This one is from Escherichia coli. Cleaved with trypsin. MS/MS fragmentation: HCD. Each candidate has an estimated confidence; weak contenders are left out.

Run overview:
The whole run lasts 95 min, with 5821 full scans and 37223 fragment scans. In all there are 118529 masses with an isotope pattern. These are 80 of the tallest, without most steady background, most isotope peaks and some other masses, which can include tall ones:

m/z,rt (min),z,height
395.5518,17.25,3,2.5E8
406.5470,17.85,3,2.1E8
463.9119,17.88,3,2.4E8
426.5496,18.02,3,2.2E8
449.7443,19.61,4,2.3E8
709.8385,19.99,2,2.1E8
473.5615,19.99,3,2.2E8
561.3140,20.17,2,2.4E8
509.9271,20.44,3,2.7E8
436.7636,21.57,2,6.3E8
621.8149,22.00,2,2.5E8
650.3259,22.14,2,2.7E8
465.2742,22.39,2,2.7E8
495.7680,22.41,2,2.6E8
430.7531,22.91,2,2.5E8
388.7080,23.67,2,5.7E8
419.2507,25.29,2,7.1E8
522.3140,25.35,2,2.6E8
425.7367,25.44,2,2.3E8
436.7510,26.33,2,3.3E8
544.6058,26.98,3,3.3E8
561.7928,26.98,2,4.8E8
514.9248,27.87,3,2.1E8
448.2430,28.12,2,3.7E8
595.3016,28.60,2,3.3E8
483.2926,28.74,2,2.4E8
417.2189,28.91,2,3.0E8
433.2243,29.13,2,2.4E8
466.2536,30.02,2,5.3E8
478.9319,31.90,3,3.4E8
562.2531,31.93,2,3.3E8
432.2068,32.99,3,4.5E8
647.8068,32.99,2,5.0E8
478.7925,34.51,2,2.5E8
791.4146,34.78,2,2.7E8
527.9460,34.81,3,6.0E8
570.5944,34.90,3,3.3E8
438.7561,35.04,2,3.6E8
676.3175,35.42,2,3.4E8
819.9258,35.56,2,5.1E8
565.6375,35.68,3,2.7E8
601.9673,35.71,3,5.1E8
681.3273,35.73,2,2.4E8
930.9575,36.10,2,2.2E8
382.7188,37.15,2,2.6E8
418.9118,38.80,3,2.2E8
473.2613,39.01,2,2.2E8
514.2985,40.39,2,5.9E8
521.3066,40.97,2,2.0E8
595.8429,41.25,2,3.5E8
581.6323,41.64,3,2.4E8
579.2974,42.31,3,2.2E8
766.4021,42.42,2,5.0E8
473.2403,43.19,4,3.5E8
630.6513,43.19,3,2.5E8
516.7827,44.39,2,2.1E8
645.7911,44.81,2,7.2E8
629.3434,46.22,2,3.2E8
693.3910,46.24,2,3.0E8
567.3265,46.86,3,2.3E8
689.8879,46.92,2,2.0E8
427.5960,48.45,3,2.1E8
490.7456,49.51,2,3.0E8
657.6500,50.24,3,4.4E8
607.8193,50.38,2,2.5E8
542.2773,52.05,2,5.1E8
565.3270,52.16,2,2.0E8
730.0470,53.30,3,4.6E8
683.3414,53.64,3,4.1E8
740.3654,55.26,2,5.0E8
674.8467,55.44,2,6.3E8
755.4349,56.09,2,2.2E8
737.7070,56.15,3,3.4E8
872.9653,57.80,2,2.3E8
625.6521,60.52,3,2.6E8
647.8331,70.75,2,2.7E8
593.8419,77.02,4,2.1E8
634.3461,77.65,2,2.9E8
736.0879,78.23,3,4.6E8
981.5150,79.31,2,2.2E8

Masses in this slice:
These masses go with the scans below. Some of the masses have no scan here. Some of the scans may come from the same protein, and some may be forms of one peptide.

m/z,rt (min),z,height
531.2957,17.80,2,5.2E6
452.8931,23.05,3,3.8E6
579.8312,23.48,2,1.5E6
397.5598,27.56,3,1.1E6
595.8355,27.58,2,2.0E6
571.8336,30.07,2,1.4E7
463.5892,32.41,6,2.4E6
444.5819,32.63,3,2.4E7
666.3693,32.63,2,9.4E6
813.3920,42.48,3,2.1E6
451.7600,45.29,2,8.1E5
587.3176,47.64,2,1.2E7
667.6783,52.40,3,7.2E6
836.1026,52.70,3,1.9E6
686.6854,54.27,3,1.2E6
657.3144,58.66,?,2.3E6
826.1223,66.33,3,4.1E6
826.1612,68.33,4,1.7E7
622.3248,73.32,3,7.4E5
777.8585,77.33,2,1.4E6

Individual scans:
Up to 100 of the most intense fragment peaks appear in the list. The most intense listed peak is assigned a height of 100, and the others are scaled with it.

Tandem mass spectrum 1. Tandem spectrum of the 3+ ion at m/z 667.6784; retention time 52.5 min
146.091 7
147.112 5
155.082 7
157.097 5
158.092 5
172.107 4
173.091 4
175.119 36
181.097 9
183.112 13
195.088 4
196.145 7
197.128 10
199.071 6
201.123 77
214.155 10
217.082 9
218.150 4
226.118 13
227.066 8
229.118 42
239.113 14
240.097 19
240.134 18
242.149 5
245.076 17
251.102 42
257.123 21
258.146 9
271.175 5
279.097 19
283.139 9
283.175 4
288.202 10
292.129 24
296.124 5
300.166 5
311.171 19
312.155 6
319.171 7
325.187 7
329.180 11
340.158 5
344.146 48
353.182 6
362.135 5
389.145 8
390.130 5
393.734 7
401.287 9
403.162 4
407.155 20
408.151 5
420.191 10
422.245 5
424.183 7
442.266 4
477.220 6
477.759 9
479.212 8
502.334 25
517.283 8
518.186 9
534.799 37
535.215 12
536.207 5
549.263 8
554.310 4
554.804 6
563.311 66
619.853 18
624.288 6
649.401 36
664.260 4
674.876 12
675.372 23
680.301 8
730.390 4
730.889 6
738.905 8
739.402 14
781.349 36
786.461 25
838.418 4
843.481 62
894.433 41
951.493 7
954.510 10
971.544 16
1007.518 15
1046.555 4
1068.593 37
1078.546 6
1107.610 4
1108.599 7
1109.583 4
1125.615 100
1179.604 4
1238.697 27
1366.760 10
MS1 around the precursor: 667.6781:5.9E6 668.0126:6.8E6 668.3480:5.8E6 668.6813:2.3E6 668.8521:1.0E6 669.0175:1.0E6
Top hit: VEDYQQIGPQGHFTLLR
Conf.: 0.99
Protein: UDP-N-acetylmuramate--L-alanine ligase (murC, P65471)
Fragment ions:
mz,ion
155.082,int(GP)
158.092,y1-17
175.119,y1
195.088,int(GH)
201.123,a2
214.155,int(QI-28)
217.082,int(ED-28)
226.118,int(PQ)
227.066,int(ED-18)
229.118,b2
242.149,int(QI)
245.076,int(ED)
251.102,int(DY-28)
257.123,int(QQ)
271.175,y2-17
279.097,int(DY)
283.139,int(GPQ)
288.202,y2
292.129,int(YQ)
344.146,b3
393.734,y6^2
401.287,y3
407.155,int(DYQ)
422.245,y7^2
477.759,y8-17^2
502.334,y4
534.799,y9^2
535.215,int(DYQQ)
554.310,y10-18^2
563.311,y10^2
619.853,y11^2
649.401,y5
674.876,y12-18^2
675.372,y12-17^2
738.905,y13-18^2
739.402,y13-17^2
786.461,y6
843.481,y7
954.510,y8-17
971.544,y8
1068.593,y9
1107.610,y10-18
1125.615,y10
1238.697,y11
1366.760,y12

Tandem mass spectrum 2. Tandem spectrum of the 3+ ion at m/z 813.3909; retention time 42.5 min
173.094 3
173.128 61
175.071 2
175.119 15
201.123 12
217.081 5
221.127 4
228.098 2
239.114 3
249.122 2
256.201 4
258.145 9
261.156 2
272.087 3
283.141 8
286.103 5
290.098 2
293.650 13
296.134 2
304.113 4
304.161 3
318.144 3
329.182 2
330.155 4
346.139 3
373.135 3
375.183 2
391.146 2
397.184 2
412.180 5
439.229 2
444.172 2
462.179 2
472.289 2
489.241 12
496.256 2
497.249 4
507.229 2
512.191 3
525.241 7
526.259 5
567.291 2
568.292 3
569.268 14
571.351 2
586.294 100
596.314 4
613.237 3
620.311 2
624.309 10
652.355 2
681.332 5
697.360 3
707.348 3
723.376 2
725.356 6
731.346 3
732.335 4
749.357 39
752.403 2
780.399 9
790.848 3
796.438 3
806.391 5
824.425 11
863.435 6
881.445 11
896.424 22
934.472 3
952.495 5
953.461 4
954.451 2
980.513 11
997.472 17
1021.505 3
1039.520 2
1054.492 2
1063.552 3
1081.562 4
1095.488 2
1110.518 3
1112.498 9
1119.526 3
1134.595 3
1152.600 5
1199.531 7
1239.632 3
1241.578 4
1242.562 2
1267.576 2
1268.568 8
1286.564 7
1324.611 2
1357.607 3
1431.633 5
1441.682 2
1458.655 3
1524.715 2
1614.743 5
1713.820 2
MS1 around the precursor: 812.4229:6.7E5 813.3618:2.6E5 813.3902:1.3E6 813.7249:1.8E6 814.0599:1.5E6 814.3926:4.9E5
Top hit: SIGATTH[+57.0215]VGVTASSDTFYPGQER
Conf.: 0.90
Protein: Uridine phosphorylase (udp, P12758)
Fragment ions:
mz,ion
173.094,int(AT)
173.128,a2
175.071,int(SS)
175.119,y1
201.123,b2
217.081,int(DT)
221.127,int(TF-28)
249.122,int(TF)
258.145,b3
272.087,int(SSD-18)
283.141,int(PGQ)
286.103,int(SDT-18)
290.098,int(SSD)
293.650,y5^2
296.134,int(TH[+57.0215])
304.113,int(SDT)
304.161,y2
318.144,int(YPG)
329.182,b4
375.183,y6^2
391.146,int(SSDT)
397.184,int(TTH[+57.0215])
412.180,int(PGQE)
489.241,y4
569.268,y5-17
586.294,y5
697.360,a7
707.348,b7-18
725.356,b7
731.346,y6-18
732.335,y6-17
749.357,y6
824.425,b8
863.435,b9-18
881.445,b9
896.424,y7
954.451,y17^2
980.513,b10
997.472,y8
1063.552,b11-18
1081.562,b11
1110.518,y21-18^2
1112.498,y9
1119.526,y21^2
1134.595,b12-18
1152.600,b12
1199.531,y10
1239.632,b13
1286.564,y11
1357.607,y12
1441.682,b15
1458.655,y13
1524.715,b16-18
1614.743,y15
1713.820,y16

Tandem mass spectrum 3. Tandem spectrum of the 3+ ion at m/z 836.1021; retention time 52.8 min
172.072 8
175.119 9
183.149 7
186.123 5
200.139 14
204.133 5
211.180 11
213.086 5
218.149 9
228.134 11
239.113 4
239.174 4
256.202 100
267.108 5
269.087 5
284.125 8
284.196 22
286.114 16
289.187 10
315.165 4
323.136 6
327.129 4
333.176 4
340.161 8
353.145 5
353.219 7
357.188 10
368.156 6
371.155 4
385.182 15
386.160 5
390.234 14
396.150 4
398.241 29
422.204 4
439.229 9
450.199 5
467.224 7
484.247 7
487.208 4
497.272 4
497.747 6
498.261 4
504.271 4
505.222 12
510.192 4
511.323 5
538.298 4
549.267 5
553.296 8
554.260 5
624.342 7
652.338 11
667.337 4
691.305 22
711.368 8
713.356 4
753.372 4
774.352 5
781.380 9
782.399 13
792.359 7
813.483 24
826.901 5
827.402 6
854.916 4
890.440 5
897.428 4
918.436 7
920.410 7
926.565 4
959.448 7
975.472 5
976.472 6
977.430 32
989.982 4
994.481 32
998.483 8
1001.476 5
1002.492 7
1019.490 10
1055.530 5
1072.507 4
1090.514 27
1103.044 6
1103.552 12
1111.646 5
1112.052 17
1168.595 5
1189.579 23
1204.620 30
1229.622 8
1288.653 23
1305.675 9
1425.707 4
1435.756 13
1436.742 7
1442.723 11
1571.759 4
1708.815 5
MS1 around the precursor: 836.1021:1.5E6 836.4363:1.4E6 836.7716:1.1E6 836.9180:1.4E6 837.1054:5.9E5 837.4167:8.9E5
Top hit: [+57.0215]-IINITSVHEHTPLPDASAYTAAK
Conf.: 0.85
Protein: Uncharacterized oxidoreductase YohF (yohF, P33368)
Fragment ions:
mz,ion
200.139,y2-18
213.086,int(PD)
218.149,y2
228.134,int(IN)
239.113,int(HT)
256.202,a2
267.108,int(HE)
284.125,int(PDA)
284.196,b2
289.187,y3
368.156,int(EHT)
371.155,int(PDAS)
390.234,y4
398.241,b3
497.747,y10^2
511.323,b4
553.296,y5
711.368,y7
713.356,y14-17^2
782.399,y8
854.916,y16^2
897.428,y9
976.472,y10-18
989.982,y19-17^2
994.481,y10
998.483,y19^2
1103.044,y21-18^2
1103.552,y21-18^2 iso1
1112.052,y21^2
1168.595,y22^2
1204.620,y12
1305.675,y13
1425.707,y14-17
1442.723,y14
1571.759,y15
1708.815,y16

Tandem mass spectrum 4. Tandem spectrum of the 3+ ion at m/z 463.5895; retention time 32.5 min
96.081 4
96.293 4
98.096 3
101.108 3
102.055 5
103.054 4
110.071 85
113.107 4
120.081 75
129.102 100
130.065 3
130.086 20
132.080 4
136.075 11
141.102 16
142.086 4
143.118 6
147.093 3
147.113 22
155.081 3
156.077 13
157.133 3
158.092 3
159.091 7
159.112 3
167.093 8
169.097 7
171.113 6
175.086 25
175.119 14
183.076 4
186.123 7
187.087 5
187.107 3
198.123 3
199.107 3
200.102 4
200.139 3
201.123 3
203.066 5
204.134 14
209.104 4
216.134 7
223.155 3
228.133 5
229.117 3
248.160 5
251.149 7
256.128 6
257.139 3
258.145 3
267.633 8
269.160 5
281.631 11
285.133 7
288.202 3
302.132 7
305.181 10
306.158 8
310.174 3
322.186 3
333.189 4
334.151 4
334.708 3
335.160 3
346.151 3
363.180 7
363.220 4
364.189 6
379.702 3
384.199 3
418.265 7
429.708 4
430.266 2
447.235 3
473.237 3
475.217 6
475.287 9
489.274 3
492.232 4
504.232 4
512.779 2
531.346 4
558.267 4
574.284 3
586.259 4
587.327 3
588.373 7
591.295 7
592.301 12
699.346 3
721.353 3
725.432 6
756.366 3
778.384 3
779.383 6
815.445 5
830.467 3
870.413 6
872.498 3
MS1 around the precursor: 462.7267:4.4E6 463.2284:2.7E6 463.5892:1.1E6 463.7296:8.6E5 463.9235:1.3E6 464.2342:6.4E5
Top hit: SKSDVFH[+57.0215]LGLTK
Conf.: 0.50
Other contenders: SKSD[+57.0215]VFHLGLTK - 0.20
Protein: Uridine phosphorylase (udp, P12758), if the peptide is right
Fragment ions (top candidate):
mz,ion
101.108,immonium K
110.071,immonium H
120.081,immonium F
129.102,y1-18
130.086,y1-17
147.113,y1
198.123,b2-18
199.107,b2-17
201.123,y4-17^2
216.134,b2
248.160,y2
302.132,int(SDV)
363.220,y6^2
418.265,y4
429.708,b7^2
531.346,y5
725.432,y6
872.498,y7

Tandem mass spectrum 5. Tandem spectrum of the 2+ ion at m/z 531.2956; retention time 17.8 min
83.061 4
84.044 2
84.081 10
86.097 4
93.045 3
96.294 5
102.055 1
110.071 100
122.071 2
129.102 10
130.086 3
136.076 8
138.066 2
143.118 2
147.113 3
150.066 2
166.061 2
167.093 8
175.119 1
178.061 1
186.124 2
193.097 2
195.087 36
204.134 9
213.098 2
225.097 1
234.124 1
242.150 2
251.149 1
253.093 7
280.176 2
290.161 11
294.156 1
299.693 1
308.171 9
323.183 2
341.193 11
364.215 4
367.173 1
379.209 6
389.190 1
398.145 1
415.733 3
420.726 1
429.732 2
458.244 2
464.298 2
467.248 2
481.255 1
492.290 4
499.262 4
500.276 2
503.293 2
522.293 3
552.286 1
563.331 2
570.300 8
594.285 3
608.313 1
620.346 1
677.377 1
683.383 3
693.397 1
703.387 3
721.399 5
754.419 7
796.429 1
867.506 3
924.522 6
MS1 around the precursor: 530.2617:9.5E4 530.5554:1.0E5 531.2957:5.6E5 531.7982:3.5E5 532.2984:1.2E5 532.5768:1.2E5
Top hit: HGIAIAGTHGK
Conf.: 0.99
Protein: UDP-N-acetylmuramate--L-alanine ligase (murC, P65471)
Fragment ions:
mz,ion
84.081,immonium K-17
86.097,immonium L/I
110.071,immonium H
129.102,y1-18
130.086,y1-17
147.113,y1
167.093,a2
186.124,y2-18
195.087,b2
204.134,y2
242.150,int(GIA)
280.176,a3
290.161,b3-18
308.171,b3
323.183,y3-18
341.193,y3
367.173,int(AGTH)
379.209,b4
420.726,b9-18^2
429.732,b9^2
458.244,b10^2
464.298,a5
481.255,y5-18
492.290,b5
499.262,y5
522.293,precursor-18^2
552.286,y6-18
563.331,b6
570.300,y6
620.346,b7
683.383,y7
703.387,b8-18
721.399,b8
754.419,y8
867.506,y9
924.522,y10

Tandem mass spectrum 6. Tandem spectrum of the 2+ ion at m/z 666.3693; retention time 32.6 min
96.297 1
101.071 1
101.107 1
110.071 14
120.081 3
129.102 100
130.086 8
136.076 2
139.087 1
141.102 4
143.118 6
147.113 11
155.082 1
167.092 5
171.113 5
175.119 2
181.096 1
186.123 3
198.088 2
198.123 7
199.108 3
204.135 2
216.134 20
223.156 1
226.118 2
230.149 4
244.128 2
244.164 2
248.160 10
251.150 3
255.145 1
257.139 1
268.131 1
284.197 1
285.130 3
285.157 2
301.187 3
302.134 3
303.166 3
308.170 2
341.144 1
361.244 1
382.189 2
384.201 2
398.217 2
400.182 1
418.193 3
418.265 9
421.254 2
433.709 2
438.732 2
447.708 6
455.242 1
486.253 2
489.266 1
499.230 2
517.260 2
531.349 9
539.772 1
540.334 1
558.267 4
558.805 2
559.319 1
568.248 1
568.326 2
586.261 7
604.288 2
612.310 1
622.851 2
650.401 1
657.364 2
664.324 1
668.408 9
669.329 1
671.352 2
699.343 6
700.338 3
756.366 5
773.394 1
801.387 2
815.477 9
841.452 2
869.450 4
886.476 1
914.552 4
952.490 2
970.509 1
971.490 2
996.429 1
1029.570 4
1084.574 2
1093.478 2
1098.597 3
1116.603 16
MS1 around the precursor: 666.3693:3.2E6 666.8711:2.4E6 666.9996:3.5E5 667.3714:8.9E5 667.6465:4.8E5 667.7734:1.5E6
Top hit: SKSDVFHLGLTK
Conf.: 0.99
Protein: Uridine phosphorylase (udp, P12758)
Fragment ions:
mz,ion
101.107,immonium K
110.071,immonium H
120.081,immonium F
129.102,y1-18
130.086,y1-17
143.118,int(LG-28)
147.113,y1
171.113,int(LG)
198.123,b2-18
199.108,b2-17
216.134,b2
223.156,int(HL-28)
230.149,y2-18
248.160,y2
251.150,int(HL)
284.197,int(LGL)
285.157,b3-18
302.134,int(SDV)
303.166,b3
308.170,int(HLG)
361.244,y3
384.201,int(VFH)
398.217,int(FHL)
400.182,b4-18
418.193,b4
418.265,y4
421.254,int(HLGL)
455.242,int(FHLG)
486.253,b9^2
489.266,a5
499.230,int(DVFH)
517.260,b5
531.349,y5
558.805,y10^2
622.851,y11^2
650.401,y6-18
657.364,precursor-18^2
664.324,b6
668.408,y6
773.394,a7
801.387,b7
815.477,y7
914.552,y8
971.490,b9
1029.570,y9
1084.574,b10
1098.597,y10-18
1116.603,y10

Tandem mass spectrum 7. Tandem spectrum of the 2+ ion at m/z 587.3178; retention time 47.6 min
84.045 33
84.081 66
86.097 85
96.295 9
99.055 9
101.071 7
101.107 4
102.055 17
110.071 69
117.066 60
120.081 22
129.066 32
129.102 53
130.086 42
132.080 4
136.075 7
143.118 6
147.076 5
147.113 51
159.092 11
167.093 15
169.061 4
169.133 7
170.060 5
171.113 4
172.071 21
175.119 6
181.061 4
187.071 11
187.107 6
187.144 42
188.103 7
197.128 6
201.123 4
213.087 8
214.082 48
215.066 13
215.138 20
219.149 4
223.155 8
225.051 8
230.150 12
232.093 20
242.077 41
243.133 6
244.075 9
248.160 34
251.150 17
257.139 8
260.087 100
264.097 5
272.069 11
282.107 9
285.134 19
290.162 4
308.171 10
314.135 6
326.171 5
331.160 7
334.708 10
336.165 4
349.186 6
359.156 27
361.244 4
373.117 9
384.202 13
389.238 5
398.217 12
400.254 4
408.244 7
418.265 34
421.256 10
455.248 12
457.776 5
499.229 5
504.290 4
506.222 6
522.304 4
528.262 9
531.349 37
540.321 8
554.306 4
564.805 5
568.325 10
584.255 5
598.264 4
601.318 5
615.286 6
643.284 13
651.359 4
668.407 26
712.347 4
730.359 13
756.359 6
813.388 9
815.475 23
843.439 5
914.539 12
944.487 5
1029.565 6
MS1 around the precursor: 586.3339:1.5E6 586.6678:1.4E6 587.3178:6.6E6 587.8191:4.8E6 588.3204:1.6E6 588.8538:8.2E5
Compared with scan 6, this peptide measures about 158.10 Da lighter. The peaks in common include that scan's y2, y3, y4, y5, y6, y7, y8 and y9. Shifted by that mass: scan 6's b4 to 260.087 (b2 here), b5 to 359.156 (b3 here), b6 to 506.222 (b4 here), b7 to 643.284 (b5 here), b9 to 813.388 (b7 here).
Top hit: [+57.0215]-SDVFHLGLTK
Conf.: 0.90
Protein: Uridine phosphorylase (udp, P12758)
Fragment ions:
mz,ion
84.081,immonium K-17
86.097,immonium L/I
101.107,immonium K
110.071,immonium H
117.066,a1
120.081,immonium F
129.102,y1-18
130.086,y1-17
143.118,int(LG-28)
147.113,y1
171.113,int(LG)
187.144,int(LT-28)
197.128,int(LT-18)
215.138,int(LT)
223.155,int(HL-28)
230.150,y2-18
232.093,a2
242.077,b2-18
248.160,y2
251.150,int(HL)
257.139,int(FH-28)
260.087,b2
285.134,int(FH)
308.171,int(HLG)
331.160,a3
334.708,y6^2
359.156,b3
361.244,y3
384.202,int(VFH)
398.217,int(FHL)
400.254,y4-18
408.244,y7^2
418.265,y4
421.256,int(HLGL)
457.776,y8^2
499.229,int(DVFH)
506.222,b4
531.349,y5
615.286,a5
643.284,b5
668.407,y6
756.359,b6
813.388,b7
815.475,y7
914.539,y8
1029.565,y9

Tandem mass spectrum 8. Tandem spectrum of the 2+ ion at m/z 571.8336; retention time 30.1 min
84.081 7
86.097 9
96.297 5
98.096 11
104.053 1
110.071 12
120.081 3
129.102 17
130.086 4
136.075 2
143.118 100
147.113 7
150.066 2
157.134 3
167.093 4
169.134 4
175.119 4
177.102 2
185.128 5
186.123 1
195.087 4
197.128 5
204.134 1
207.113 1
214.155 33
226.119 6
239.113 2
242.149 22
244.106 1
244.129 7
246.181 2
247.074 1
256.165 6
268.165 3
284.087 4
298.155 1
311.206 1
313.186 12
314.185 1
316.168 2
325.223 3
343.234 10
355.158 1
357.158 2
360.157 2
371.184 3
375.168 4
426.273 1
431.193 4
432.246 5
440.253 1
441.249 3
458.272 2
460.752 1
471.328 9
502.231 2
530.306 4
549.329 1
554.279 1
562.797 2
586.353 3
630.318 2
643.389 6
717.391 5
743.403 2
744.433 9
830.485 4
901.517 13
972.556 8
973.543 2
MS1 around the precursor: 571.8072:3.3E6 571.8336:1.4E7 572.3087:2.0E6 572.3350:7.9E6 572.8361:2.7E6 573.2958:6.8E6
Top hit: [+57.0215]-IAALMDKPVK
Conf.: 0.90
Protein: Uridine phosphorylase (udp, P12758)
Fragment ions:
mz,ion
84.081,immonium K-17
86.097,immonium L/I
104.053,immonium M
129.102,y1-18
130.086,y1-17
143.118,a1
147.113,y1
157.134,int(AL-28)
169.134,int(PV-28)
185.128,int(AL)
197.128,int(PV)
214.155,a2
242.149,b2
244.129,int(DK)
246.181,y2
247.074,int(MD)
256.165,int(AAL)
313.186,b3
316.168,int(ALM)
325.223,y3-18
343.234,y3
360.157,int(LMD)
375.168,int(MDK)
426.273,b4
431.193,int(ALMD)
440.253,int(DKPV)
471.328,y4
586.353,y5
717.391,y6
830.485,y7
901.517,y8
972.556,y9

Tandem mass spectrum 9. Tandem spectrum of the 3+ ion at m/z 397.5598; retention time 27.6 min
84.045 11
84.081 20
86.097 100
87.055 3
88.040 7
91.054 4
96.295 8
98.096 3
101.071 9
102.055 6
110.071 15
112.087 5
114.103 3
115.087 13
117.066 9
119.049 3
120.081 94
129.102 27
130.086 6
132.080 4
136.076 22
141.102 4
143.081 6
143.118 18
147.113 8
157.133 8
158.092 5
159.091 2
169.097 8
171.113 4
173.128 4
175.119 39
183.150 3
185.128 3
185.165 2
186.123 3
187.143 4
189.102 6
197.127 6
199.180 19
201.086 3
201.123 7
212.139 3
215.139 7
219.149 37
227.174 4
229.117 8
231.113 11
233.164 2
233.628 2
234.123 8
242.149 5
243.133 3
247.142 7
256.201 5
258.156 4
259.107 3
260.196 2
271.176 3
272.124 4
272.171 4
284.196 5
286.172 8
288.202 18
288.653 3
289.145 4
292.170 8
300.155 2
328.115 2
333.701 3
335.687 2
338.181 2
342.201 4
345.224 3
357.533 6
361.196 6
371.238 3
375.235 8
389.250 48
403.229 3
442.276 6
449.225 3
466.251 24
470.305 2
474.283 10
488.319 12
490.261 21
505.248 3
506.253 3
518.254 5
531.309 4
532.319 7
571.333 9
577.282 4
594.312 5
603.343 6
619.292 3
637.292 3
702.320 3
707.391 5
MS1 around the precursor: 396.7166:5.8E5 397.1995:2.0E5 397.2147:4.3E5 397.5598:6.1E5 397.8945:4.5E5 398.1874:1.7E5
Top hit: AAVELIQPGHR
Conf.: 0.99
Protein: Putative aga operon transcriptional repressor (agaR, P0ACK4)
Fragment ions:
mz,ion
84.045,immonium E-18
86.097,immonium L/I
101.071,immonium Q
102.055,immonium E
110.071,immonium H
112.087,immonium R-17
115.087,a2
143.081,b2
158.092,y1-17
175.119,y1
233.628,y4^2
242.149,b3
289.145,y5-17^2
300.155,int(AVE)
342.201,int(VEL)
449.225,y4-17
466.251,y4
577.282,y5-17
594.312,y5
707.391,y6

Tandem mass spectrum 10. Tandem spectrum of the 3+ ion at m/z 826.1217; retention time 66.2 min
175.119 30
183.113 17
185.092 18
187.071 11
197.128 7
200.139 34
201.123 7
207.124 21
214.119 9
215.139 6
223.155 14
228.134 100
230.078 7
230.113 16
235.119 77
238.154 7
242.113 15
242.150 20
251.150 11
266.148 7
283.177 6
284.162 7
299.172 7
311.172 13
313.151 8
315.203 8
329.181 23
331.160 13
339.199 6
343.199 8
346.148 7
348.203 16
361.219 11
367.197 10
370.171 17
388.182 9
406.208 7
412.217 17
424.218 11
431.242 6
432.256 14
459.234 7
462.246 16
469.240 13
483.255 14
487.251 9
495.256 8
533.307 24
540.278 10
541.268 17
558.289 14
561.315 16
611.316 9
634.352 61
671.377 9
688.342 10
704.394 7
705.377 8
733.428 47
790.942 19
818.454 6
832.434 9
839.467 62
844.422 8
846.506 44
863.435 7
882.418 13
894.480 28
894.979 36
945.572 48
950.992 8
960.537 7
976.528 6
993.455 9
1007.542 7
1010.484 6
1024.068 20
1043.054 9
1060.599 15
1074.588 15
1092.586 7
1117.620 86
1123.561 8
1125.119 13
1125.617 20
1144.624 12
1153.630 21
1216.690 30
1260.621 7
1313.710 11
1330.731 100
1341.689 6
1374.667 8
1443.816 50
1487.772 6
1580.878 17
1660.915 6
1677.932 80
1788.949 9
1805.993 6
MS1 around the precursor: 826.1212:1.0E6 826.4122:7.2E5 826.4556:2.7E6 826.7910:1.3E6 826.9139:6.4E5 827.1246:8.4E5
Top hit: [+57.0215]-IGTTGAIQPHINVGDVLVTTASVR
Conf.: 0.80
Protein: Uridine phosphorylase (udp, P12758), if the peptide is right
Fragment ions:
mz,ion
175.119,y1
183.113,int(VT-18)
200.139,a2
201.123,int(VT)
207.124,int(PH-28)
214.119,int(NV)
223.155,int(HI-28)
228.134,b2
230.113,int(TGA)
235.119,int(PH)
242.150,int(IQ)
251.150,int(HI)
311.172,b3-18
329.181,b3
331.160,int(TTGA)
343.199,int(TGAI)
348.203,int(PHI)
361.219,y3
412.217,b4-18
432.256,y4
462.246,int(PHIN)
469.240,b5-18
487.251,b5
533.307,y5
540.278,b6-18
558.289,b6
561.315,int(PHINV)
634.352,y6
671.377,b7
733.428,y7
790.942,y15^2
839.467,y16^2
846.506,y8
894.979,y17-17^2
945.572,y9
1024.068,y20^2
1060.599,y10
1074.588,y21^2
1117.620,y11
1125.119,y22^2
1125.617,y22^2 iso1
1144.624,y23-18^2
1153.630,y23^2
1216.690,y12
1313.710,y13-17
1330.731,y13
1443.816,y14
1580.878,y15
1660.915,y16-17
1677.932,y16
1788.949,y17-17
1805.993,y17

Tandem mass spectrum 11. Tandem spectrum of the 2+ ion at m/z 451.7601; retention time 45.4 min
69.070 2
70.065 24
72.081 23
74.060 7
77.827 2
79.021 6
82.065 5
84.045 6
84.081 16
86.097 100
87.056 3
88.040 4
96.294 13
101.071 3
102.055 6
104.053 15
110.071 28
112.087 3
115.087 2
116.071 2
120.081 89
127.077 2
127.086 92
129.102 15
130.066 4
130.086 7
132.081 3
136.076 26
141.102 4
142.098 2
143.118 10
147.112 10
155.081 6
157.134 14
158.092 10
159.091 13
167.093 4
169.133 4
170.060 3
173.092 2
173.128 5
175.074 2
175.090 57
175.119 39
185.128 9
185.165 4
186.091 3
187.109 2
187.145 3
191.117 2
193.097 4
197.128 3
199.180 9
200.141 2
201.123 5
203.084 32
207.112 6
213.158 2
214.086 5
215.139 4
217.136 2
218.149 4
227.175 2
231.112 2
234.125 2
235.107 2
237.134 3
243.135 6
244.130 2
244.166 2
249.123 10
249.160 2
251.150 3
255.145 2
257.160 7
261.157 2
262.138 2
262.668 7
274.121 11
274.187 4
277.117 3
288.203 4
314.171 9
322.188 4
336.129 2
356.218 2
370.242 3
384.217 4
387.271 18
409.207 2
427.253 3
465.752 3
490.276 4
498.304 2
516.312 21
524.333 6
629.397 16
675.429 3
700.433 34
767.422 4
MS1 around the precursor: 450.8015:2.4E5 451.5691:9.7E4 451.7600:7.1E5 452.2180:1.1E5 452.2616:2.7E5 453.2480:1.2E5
Top hit: AMALELVR
Conf.: 0.99
Protein: Uncharacterized oxidoreductase YohF (yohF, P33368)
Fragment ions:
mz,ion
72.081,immonium V
84.045,immonium E-18
86.097,immonium L/I
102.055,immonium E
104.053,immonium M
112.087,immonium R-17
158.092,y1-17
175.090,a2
175.119,y1
203.084,b2
257.160,y2-17
274.121,b3
274.187,y2
314.171,int(ALE)
356.218,int(LEL)
370.242,y3-17
387.271,y3
427.253,int(ALEL)
498.304,y4-18
516.312,y4
629.397,y5
700.433,y6

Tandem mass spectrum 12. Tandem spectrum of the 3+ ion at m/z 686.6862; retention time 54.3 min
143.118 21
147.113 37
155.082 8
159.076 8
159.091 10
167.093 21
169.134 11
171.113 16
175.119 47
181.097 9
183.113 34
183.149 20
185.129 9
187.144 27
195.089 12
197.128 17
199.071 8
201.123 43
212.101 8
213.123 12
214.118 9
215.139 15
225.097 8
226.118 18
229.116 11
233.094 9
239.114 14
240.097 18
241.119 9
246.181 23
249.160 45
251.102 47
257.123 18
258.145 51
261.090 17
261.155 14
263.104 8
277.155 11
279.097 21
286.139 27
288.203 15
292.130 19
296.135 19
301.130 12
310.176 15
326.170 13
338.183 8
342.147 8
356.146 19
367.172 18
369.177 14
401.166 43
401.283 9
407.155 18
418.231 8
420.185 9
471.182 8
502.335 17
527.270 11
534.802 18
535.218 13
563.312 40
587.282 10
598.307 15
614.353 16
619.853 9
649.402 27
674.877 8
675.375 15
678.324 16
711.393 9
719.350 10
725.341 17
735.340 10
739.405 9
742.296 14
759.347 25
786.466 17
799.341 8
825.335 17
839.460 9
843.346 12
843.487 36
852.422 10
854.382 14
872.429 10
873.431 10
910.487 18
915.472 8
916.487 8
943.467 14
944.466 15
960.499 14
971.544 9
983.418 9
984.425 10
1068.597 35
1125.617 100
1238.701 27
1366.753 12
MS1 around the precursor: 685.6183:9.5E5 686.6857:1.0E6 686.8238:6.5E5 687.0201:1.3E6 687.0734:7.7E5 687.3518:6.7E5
Relative to scan 1, this peptide measures about 57.02 Da heavier. Recurring here: that scan's y8, y9, y9^2, y10, y10^2, y11, y11^2 and y12. Moved by the same mass: scan 1's b2 to 286.139, b3 to 401.166.
Top hit: [+57.0215]-VEDYQQIGPQGHFTLLR
Conf.: 0.80
Other contenders: VED[+57.0215]YQQIGPQGHFTLLR - 0.05
Protein: UDP-N-acetylmuramate--L-alanine ligase (murC, P65471)
Fragment ions (top candidate):
mz,ion
175.119,y1
258.145,a2
286.139,b2
288.203,y2
401.166,b3
401.283,y3
407.155,int(DYQ)
420.185,int(YQQ)
502.335,y4
534.802,y9^2
535.218,int(DYQQ)
563.312,y10^2
619.853,y11^2
649.402,y5
674.877,y12-18^2
675.375,y12-17^2
739.405,y13-17^2
786.466,y6
843.487,y7
971.544,y8
1068.597,y9
1125.617,y10
1238.701,y11
1366.753,y12

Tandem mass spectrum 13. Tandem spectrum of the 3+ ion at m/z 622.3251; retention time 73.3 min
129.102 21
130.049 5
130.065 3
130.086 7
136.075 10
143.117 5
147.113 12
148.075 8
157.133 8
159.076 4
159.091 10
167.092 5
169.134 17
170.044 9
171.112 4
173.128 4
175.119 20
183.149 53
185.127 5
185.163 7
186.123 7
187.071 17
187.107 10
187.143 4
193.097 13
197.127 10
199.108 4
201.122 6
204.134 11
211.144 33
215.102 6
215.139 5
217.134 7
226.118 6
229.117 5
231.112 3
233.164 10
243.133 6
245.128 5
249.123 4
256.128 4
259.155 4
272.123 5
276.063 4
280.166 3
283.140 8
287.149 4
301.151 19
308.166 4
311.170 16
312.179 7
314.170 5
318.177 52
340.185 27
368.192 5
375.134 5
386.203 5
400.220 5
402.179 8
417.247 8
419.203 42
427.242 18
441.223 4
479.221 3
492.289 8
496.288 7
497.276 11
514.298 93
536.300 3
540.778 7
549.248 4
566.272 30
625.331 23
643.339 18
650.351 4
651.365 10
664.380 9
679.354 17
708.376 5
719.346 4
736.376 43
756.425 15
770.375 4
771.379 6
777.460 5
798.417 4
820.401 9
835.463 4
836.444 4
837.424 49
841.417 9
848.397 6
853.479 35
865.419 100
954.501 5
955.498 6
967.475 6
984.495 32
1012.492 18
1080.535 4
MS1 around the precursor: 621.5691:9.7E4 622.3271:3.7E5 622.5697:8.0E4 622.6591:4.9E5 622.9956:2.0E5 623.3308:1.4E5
Top hit: RFDFLGEFPLEPVNGK
Conf.: 0.99
Protein: UDP-N-acetylmuramate--L-alanine ligase (murC, P65471)
Fragment ions:
mz,ion
129.102,y1-18
130.086,y1-17
143.117,int(LG-28)
147.113,y1
159.076,int(GE-28)
169.134,int(PV-28)
171.112,int(LG)
183.149,int(PL-28)
186.123,y2-18
187.071,int(GE)
187.107,y2-17
197.127,int(PV)
204.134,y2
211.144,int(PL)
215.139,int(LE-28)
217.134,int(FP-28)
243.133,int(LE)
245.128,int(FP)
287.149,b2-17
301.151,y3-17
311.170,int(PVN)
318.177,y3
340.185,b5^2
368.192,int(PVNG)
400.220,y4-17
402.179,b3-17
417.247,y4
419.203,b3
427.242,y8^2
497.276,y5-17
514.298,y5
549.248,b4-17
566.272,b4
625.331,y6-18
643.339,y6
650.351,y12^2
651.365,a5
679.354,b5
719.346,b6-17
736.376,b6
756.425,y7
835.463,y8-18
836.444,y8-17
837.424,a7
848.397,b7-17
853.479,y8
865.419,b7
984.495,a8
1012.492,b8

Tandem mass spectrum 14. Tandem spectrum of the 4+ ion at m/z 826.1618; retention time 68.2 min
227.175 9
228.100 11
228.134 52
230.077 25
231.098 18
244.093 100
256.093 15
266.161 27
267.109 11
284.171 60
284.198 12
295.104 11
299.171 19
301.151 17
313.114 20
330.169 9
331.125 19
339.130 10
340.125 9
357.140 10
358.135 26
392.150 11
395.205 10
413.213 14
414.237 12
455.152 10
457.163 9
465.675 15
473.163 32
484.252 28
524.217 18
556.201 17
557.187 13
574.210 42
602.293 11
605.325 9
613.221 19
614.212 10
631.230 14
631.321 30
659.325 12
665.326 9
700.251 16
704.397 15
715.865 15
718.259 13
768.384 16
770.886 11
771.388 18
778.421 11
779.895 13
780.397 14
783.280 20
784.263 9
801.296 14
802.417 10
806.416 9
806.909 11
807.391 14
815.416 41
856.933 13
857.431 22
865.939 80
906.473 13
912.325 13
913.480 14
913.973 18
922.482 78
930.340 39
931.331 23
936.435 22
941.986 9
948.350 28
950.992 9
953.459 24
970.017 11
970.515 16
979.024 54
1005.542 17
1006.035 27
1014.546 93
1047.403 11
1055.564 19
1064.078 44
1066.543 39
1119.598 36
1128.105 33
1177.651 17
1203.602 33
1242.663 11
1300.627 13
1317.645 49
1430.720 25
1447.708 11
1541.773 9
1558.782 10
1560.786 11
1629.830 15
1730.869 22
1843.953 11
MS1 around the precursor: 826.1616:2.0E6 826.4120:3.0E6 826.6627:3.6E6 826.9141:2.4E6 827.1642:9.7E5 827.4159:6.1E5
Top hit: [+57.0215]-DANDTGSTEVQVALLTAQINHLQGHFAEHK
Conf.: 0.60
Other contenders: D[+57.0215]ANDTGSTEVQVALLTAQINHLQGHFAEHK - 0.10
Protein: Small ribosomal subunit protein uS15 (rpsO, P0ADZ4), if the peptide is right
Fragment ions (top candidate):
mz,ion
227.175,int(LL)
228.134,int(VQ)
230.077,int(ND)
231.098,int(TE)
244.093,b2
266.161,y2-18
267.109,int(EH)
284.171,y2
284.198,int(VAL)
299.171,int(QVA)
301.151,int(TAQ)
313.114,int(NDT-18)
331.125,int(NDT)
340.125,b3-18
358.135,b3
395.205,y3-18
413.213,y3
414.237,int(LTAQ)
455.152,b4-18
473.163,b4
484.252,y4
556.201,b5-18
557.187,b5-17
574.210,b5
613.221,b6-18
614.212,b6-17
631.230,b6
631.321,y5
659.325,y11^2
700.251,b7-18
715.865,y12^2
718.259,b7
768.384,y6
770.886,y13-18^2
771.388,y13-17^2
779.895,y13^2
780.397,y13^2 iso1
801.296,b8-18
806.416,y14-18^2
806.909,y14-17^2
807.391,y7-18
815.416,y14^2
856.933,y15-18^2
857.431,y15-17^2
865.939,y15^2
913.480,y16-18^2
913.973,y16-17^2
922.482,y16^2
930.340,b9-18
931.331,b9-17
936.435,y8-17
948.350,b9
953.459,y8
970.017,y17-18^2
970.515,y17-17^2
979.024,y17^2
1005.542,y18-18^2
1006.035,y18-17^2
1014.546,y18^2
1055.564,y19-17^2
1064.078,y19^2
1066.543,y9
1119.598,y20-17^2
1128.105,y20^2
1177.651,y21^2
1203.602,y10
1300.627,y11-17
1317.645,y11
1430.720,y12
1541.773,y13-17
1558.782,y13
1629.830,y14
1730.869,y15
1843.953,y16

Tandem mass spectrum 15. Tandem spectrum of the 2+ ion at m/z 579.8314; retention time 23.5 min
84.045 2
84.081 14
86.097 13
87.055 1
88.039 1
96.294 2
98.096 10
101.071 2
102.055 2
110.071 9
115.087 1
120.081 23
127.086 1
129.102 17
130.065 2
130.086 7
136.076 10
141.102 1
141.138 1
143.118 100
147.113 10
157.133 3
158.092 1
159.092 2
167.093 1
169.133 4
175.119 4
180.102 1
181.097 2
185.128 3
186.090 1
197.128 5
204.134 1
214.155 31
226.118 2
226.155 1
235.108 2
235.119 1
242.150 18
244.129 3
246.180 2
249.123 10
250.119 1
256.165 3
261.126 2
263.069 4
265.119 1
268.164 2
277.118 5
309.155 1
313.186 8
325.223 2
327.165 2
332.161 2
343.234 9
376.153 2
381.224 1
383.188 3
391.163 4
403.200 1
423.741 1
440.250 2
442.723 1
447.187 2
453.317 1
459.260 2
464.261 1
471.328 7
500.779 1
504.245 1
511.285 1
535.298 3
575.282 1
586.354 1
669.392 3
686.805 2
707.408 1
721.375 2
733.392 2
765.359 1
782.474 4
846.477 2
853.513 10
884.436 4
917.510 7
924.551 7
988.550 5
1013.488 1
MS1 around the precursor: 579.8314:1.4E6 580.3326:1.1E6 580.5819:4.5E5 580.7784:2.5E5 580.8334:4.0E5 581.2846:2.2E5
Against scan 8, the neutral mass is about 16.00 Da heavier. The peaks in common include scan 8's b2, b3, y1, y2, y3, y4 and y5. Moved by the same mass: scan 8's y6 to 733.392, y7 to 846.477, y8 to 917.510, y9 to 988.550.
Top hit: [+57.0215]-IAALM[+15.9949]DKPVK
Conf.: 0.85
Protein: Uridine phosphorylase (udp, P12758)
Fragment ions:
mz,ion
84.081,immonium K-17
86.097,immonium L/I
88.039,immonium D
129.102,y1-18
130.086,y1-17
143.118,a1
147.113,y1
157.133,int(AL-28)
169.133,int(PV-28)
185.128,int(AL)
197.128,int(PV)
214.155,a2
226.155,int(KP)
242.150,b2
244.129,int(DK)
246.180,y2
256.165,int(AAL)
261.126,int(LM[+15.9949])
263.069,int(M[+15.9949]D)
313.186,b3
325.223,y3-18
332.161,int(ALM[+15.9949])
343.234,y3
376.153,int(LM[+15.9949]D)
391.163,int(M[+15.9949]DK)
403.200,int(AALM[+15.9949])
423.741,y7^2
440.250,int(DKPV)
447.187,int(ALM[+15.9949]D)
453.317,y4-18
459.260,y8^2
471.328,y4
504.245,int(LM[+15.9949]DK)
586.354,y5
669.392,y6-64
733.392,y6
782.474,y7-64
846.477,y7
853.513,y8-64
917.510,y8
924.551,y9-64
988.550,y9

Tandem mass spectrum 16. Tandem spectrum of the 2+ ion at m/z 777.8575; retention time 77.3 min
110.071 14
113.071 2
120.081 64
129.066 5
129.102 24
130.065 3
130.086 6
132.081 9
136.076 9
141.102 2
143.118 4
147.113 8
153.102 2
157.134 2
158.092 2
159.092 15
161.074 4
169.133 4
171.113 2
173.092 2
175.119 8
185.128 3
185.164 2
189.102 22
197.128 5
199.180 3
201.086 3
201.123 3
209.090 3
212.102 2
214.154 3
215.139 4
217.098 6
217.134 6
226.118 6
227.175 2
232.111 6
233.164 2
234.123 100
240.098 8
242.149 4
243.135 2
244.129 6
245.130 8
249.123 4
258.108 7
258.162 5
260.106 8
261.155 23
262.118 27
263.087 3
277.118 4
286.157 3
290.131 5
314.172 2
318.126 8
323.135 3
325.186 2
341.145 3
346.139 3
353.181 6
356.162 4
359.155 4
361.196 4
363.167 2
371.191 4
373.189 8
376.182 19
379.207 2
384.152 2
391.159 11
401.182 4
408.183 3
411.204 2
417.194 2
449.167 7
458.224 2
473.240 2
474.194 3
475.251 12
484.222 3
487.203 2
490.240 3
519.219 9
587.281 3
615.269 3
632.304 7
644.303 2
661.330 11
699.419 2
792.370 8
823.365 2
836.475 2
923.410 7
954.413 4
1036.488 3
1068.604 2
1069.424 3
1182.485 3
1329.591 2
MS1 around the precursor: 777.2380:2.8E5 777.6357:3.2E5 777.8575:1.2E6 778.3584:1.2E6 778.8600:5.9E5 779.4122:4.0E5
Top hit: [+57.0215]-APFLDMAFDEWR
Conf.: 0.70
Protein: Uncharacterized oxidoreductase YohF (yohF, P33368), if the peptide is right
Fragment ions:
mz,ion
120.081,immonium F
129.066,b1
158.092,y1-17
159.092,immonium W
175.119,y1
226.118,b2
361.196,y2
373.189,b3
490.240,y3
823.365,y6
954.413,y7
1329.591,y10

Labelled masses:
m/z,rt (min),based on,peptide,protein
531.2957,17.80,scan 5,HGIAIAGTHGK,murC
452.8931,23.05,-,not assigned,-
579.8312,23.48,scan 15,[+57.0215]-IAALM[+15.9949]DKPVK,udp
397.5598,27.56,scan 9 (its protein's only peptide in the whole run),AAVELIQPGHR,agaR (rests on one peptide)
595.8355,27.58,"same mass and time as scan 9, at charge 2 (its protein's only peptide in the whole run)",AAVELIQPGHR,agaR (rests on one peptide)
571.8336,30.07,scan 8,[+57.0215]-IAALMDKPVK,udp
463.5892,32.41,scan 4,SKSDVFH[+57.0215]LGLTK (only a guess),"udp, if the peptide is right"
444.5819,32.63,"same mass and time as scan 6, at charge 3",SKSDVFHLGLTK,udp
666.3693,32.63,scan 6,SKSDVFHLGLTK,udp
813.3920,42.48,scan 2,SIGATTH[+57.0215]VGVTASSDTFYPGQER,udp
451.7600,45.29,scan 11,AMALELVR,yohF
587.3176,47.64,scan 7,[+57.0215]-SDVFHLGLTK,udp
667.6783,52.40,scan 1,VEDYQQIGPQGHFTLLR,murC
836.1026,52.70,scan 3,[+57.0215]-IINITSVHEHTPLPDASAYTAAK,yohF
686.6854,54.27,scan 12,[+57.0215]-VEDYQQIGPQGHFTLLR (site uncertain),murC
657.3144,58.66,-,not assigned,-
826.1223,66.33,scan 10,[+57.0215]-IGTTGAIQPHINVGDVLVTTASVR (uncertain),"udp, if the peptide is right"
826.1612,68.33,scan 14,[+57.0215]-DANDTGSTEVQVALLTAQINHLQGHFAEHK (uncertain),"rpsO, if the peptide is right"
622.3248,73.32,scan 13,RFDFLGEFPLEPVNGK,murC
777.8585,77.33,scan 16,[+57.0215]-APFLDMAFDEWR (uncertain),"yohF, if the peptide is right"

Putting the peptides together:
- Scans 1, 5, 12 and 13: 3 peptides of UDP-N-acetylmuramate--L-alanine ligase (murC, P65471). These scans cover residues 120-130, 260-276 and 327-342 of its 491 residues.
- Scans 2, 6, 7, 8 and 15: 4 peptides of Uridine phosphorylase (udp, P12758). These scans cover residues 2-13, 34-43 and 146-168 of its 253 residues. Scans 4 and 10 may belong here too.
- Scans 3 and 11: 2 peptides of Uncharacterized oxidoreductase YohF (yohF, P33368). These scans cover residues 135-157 and 166-173 of its 253 residues. Scan 16 may belong here too.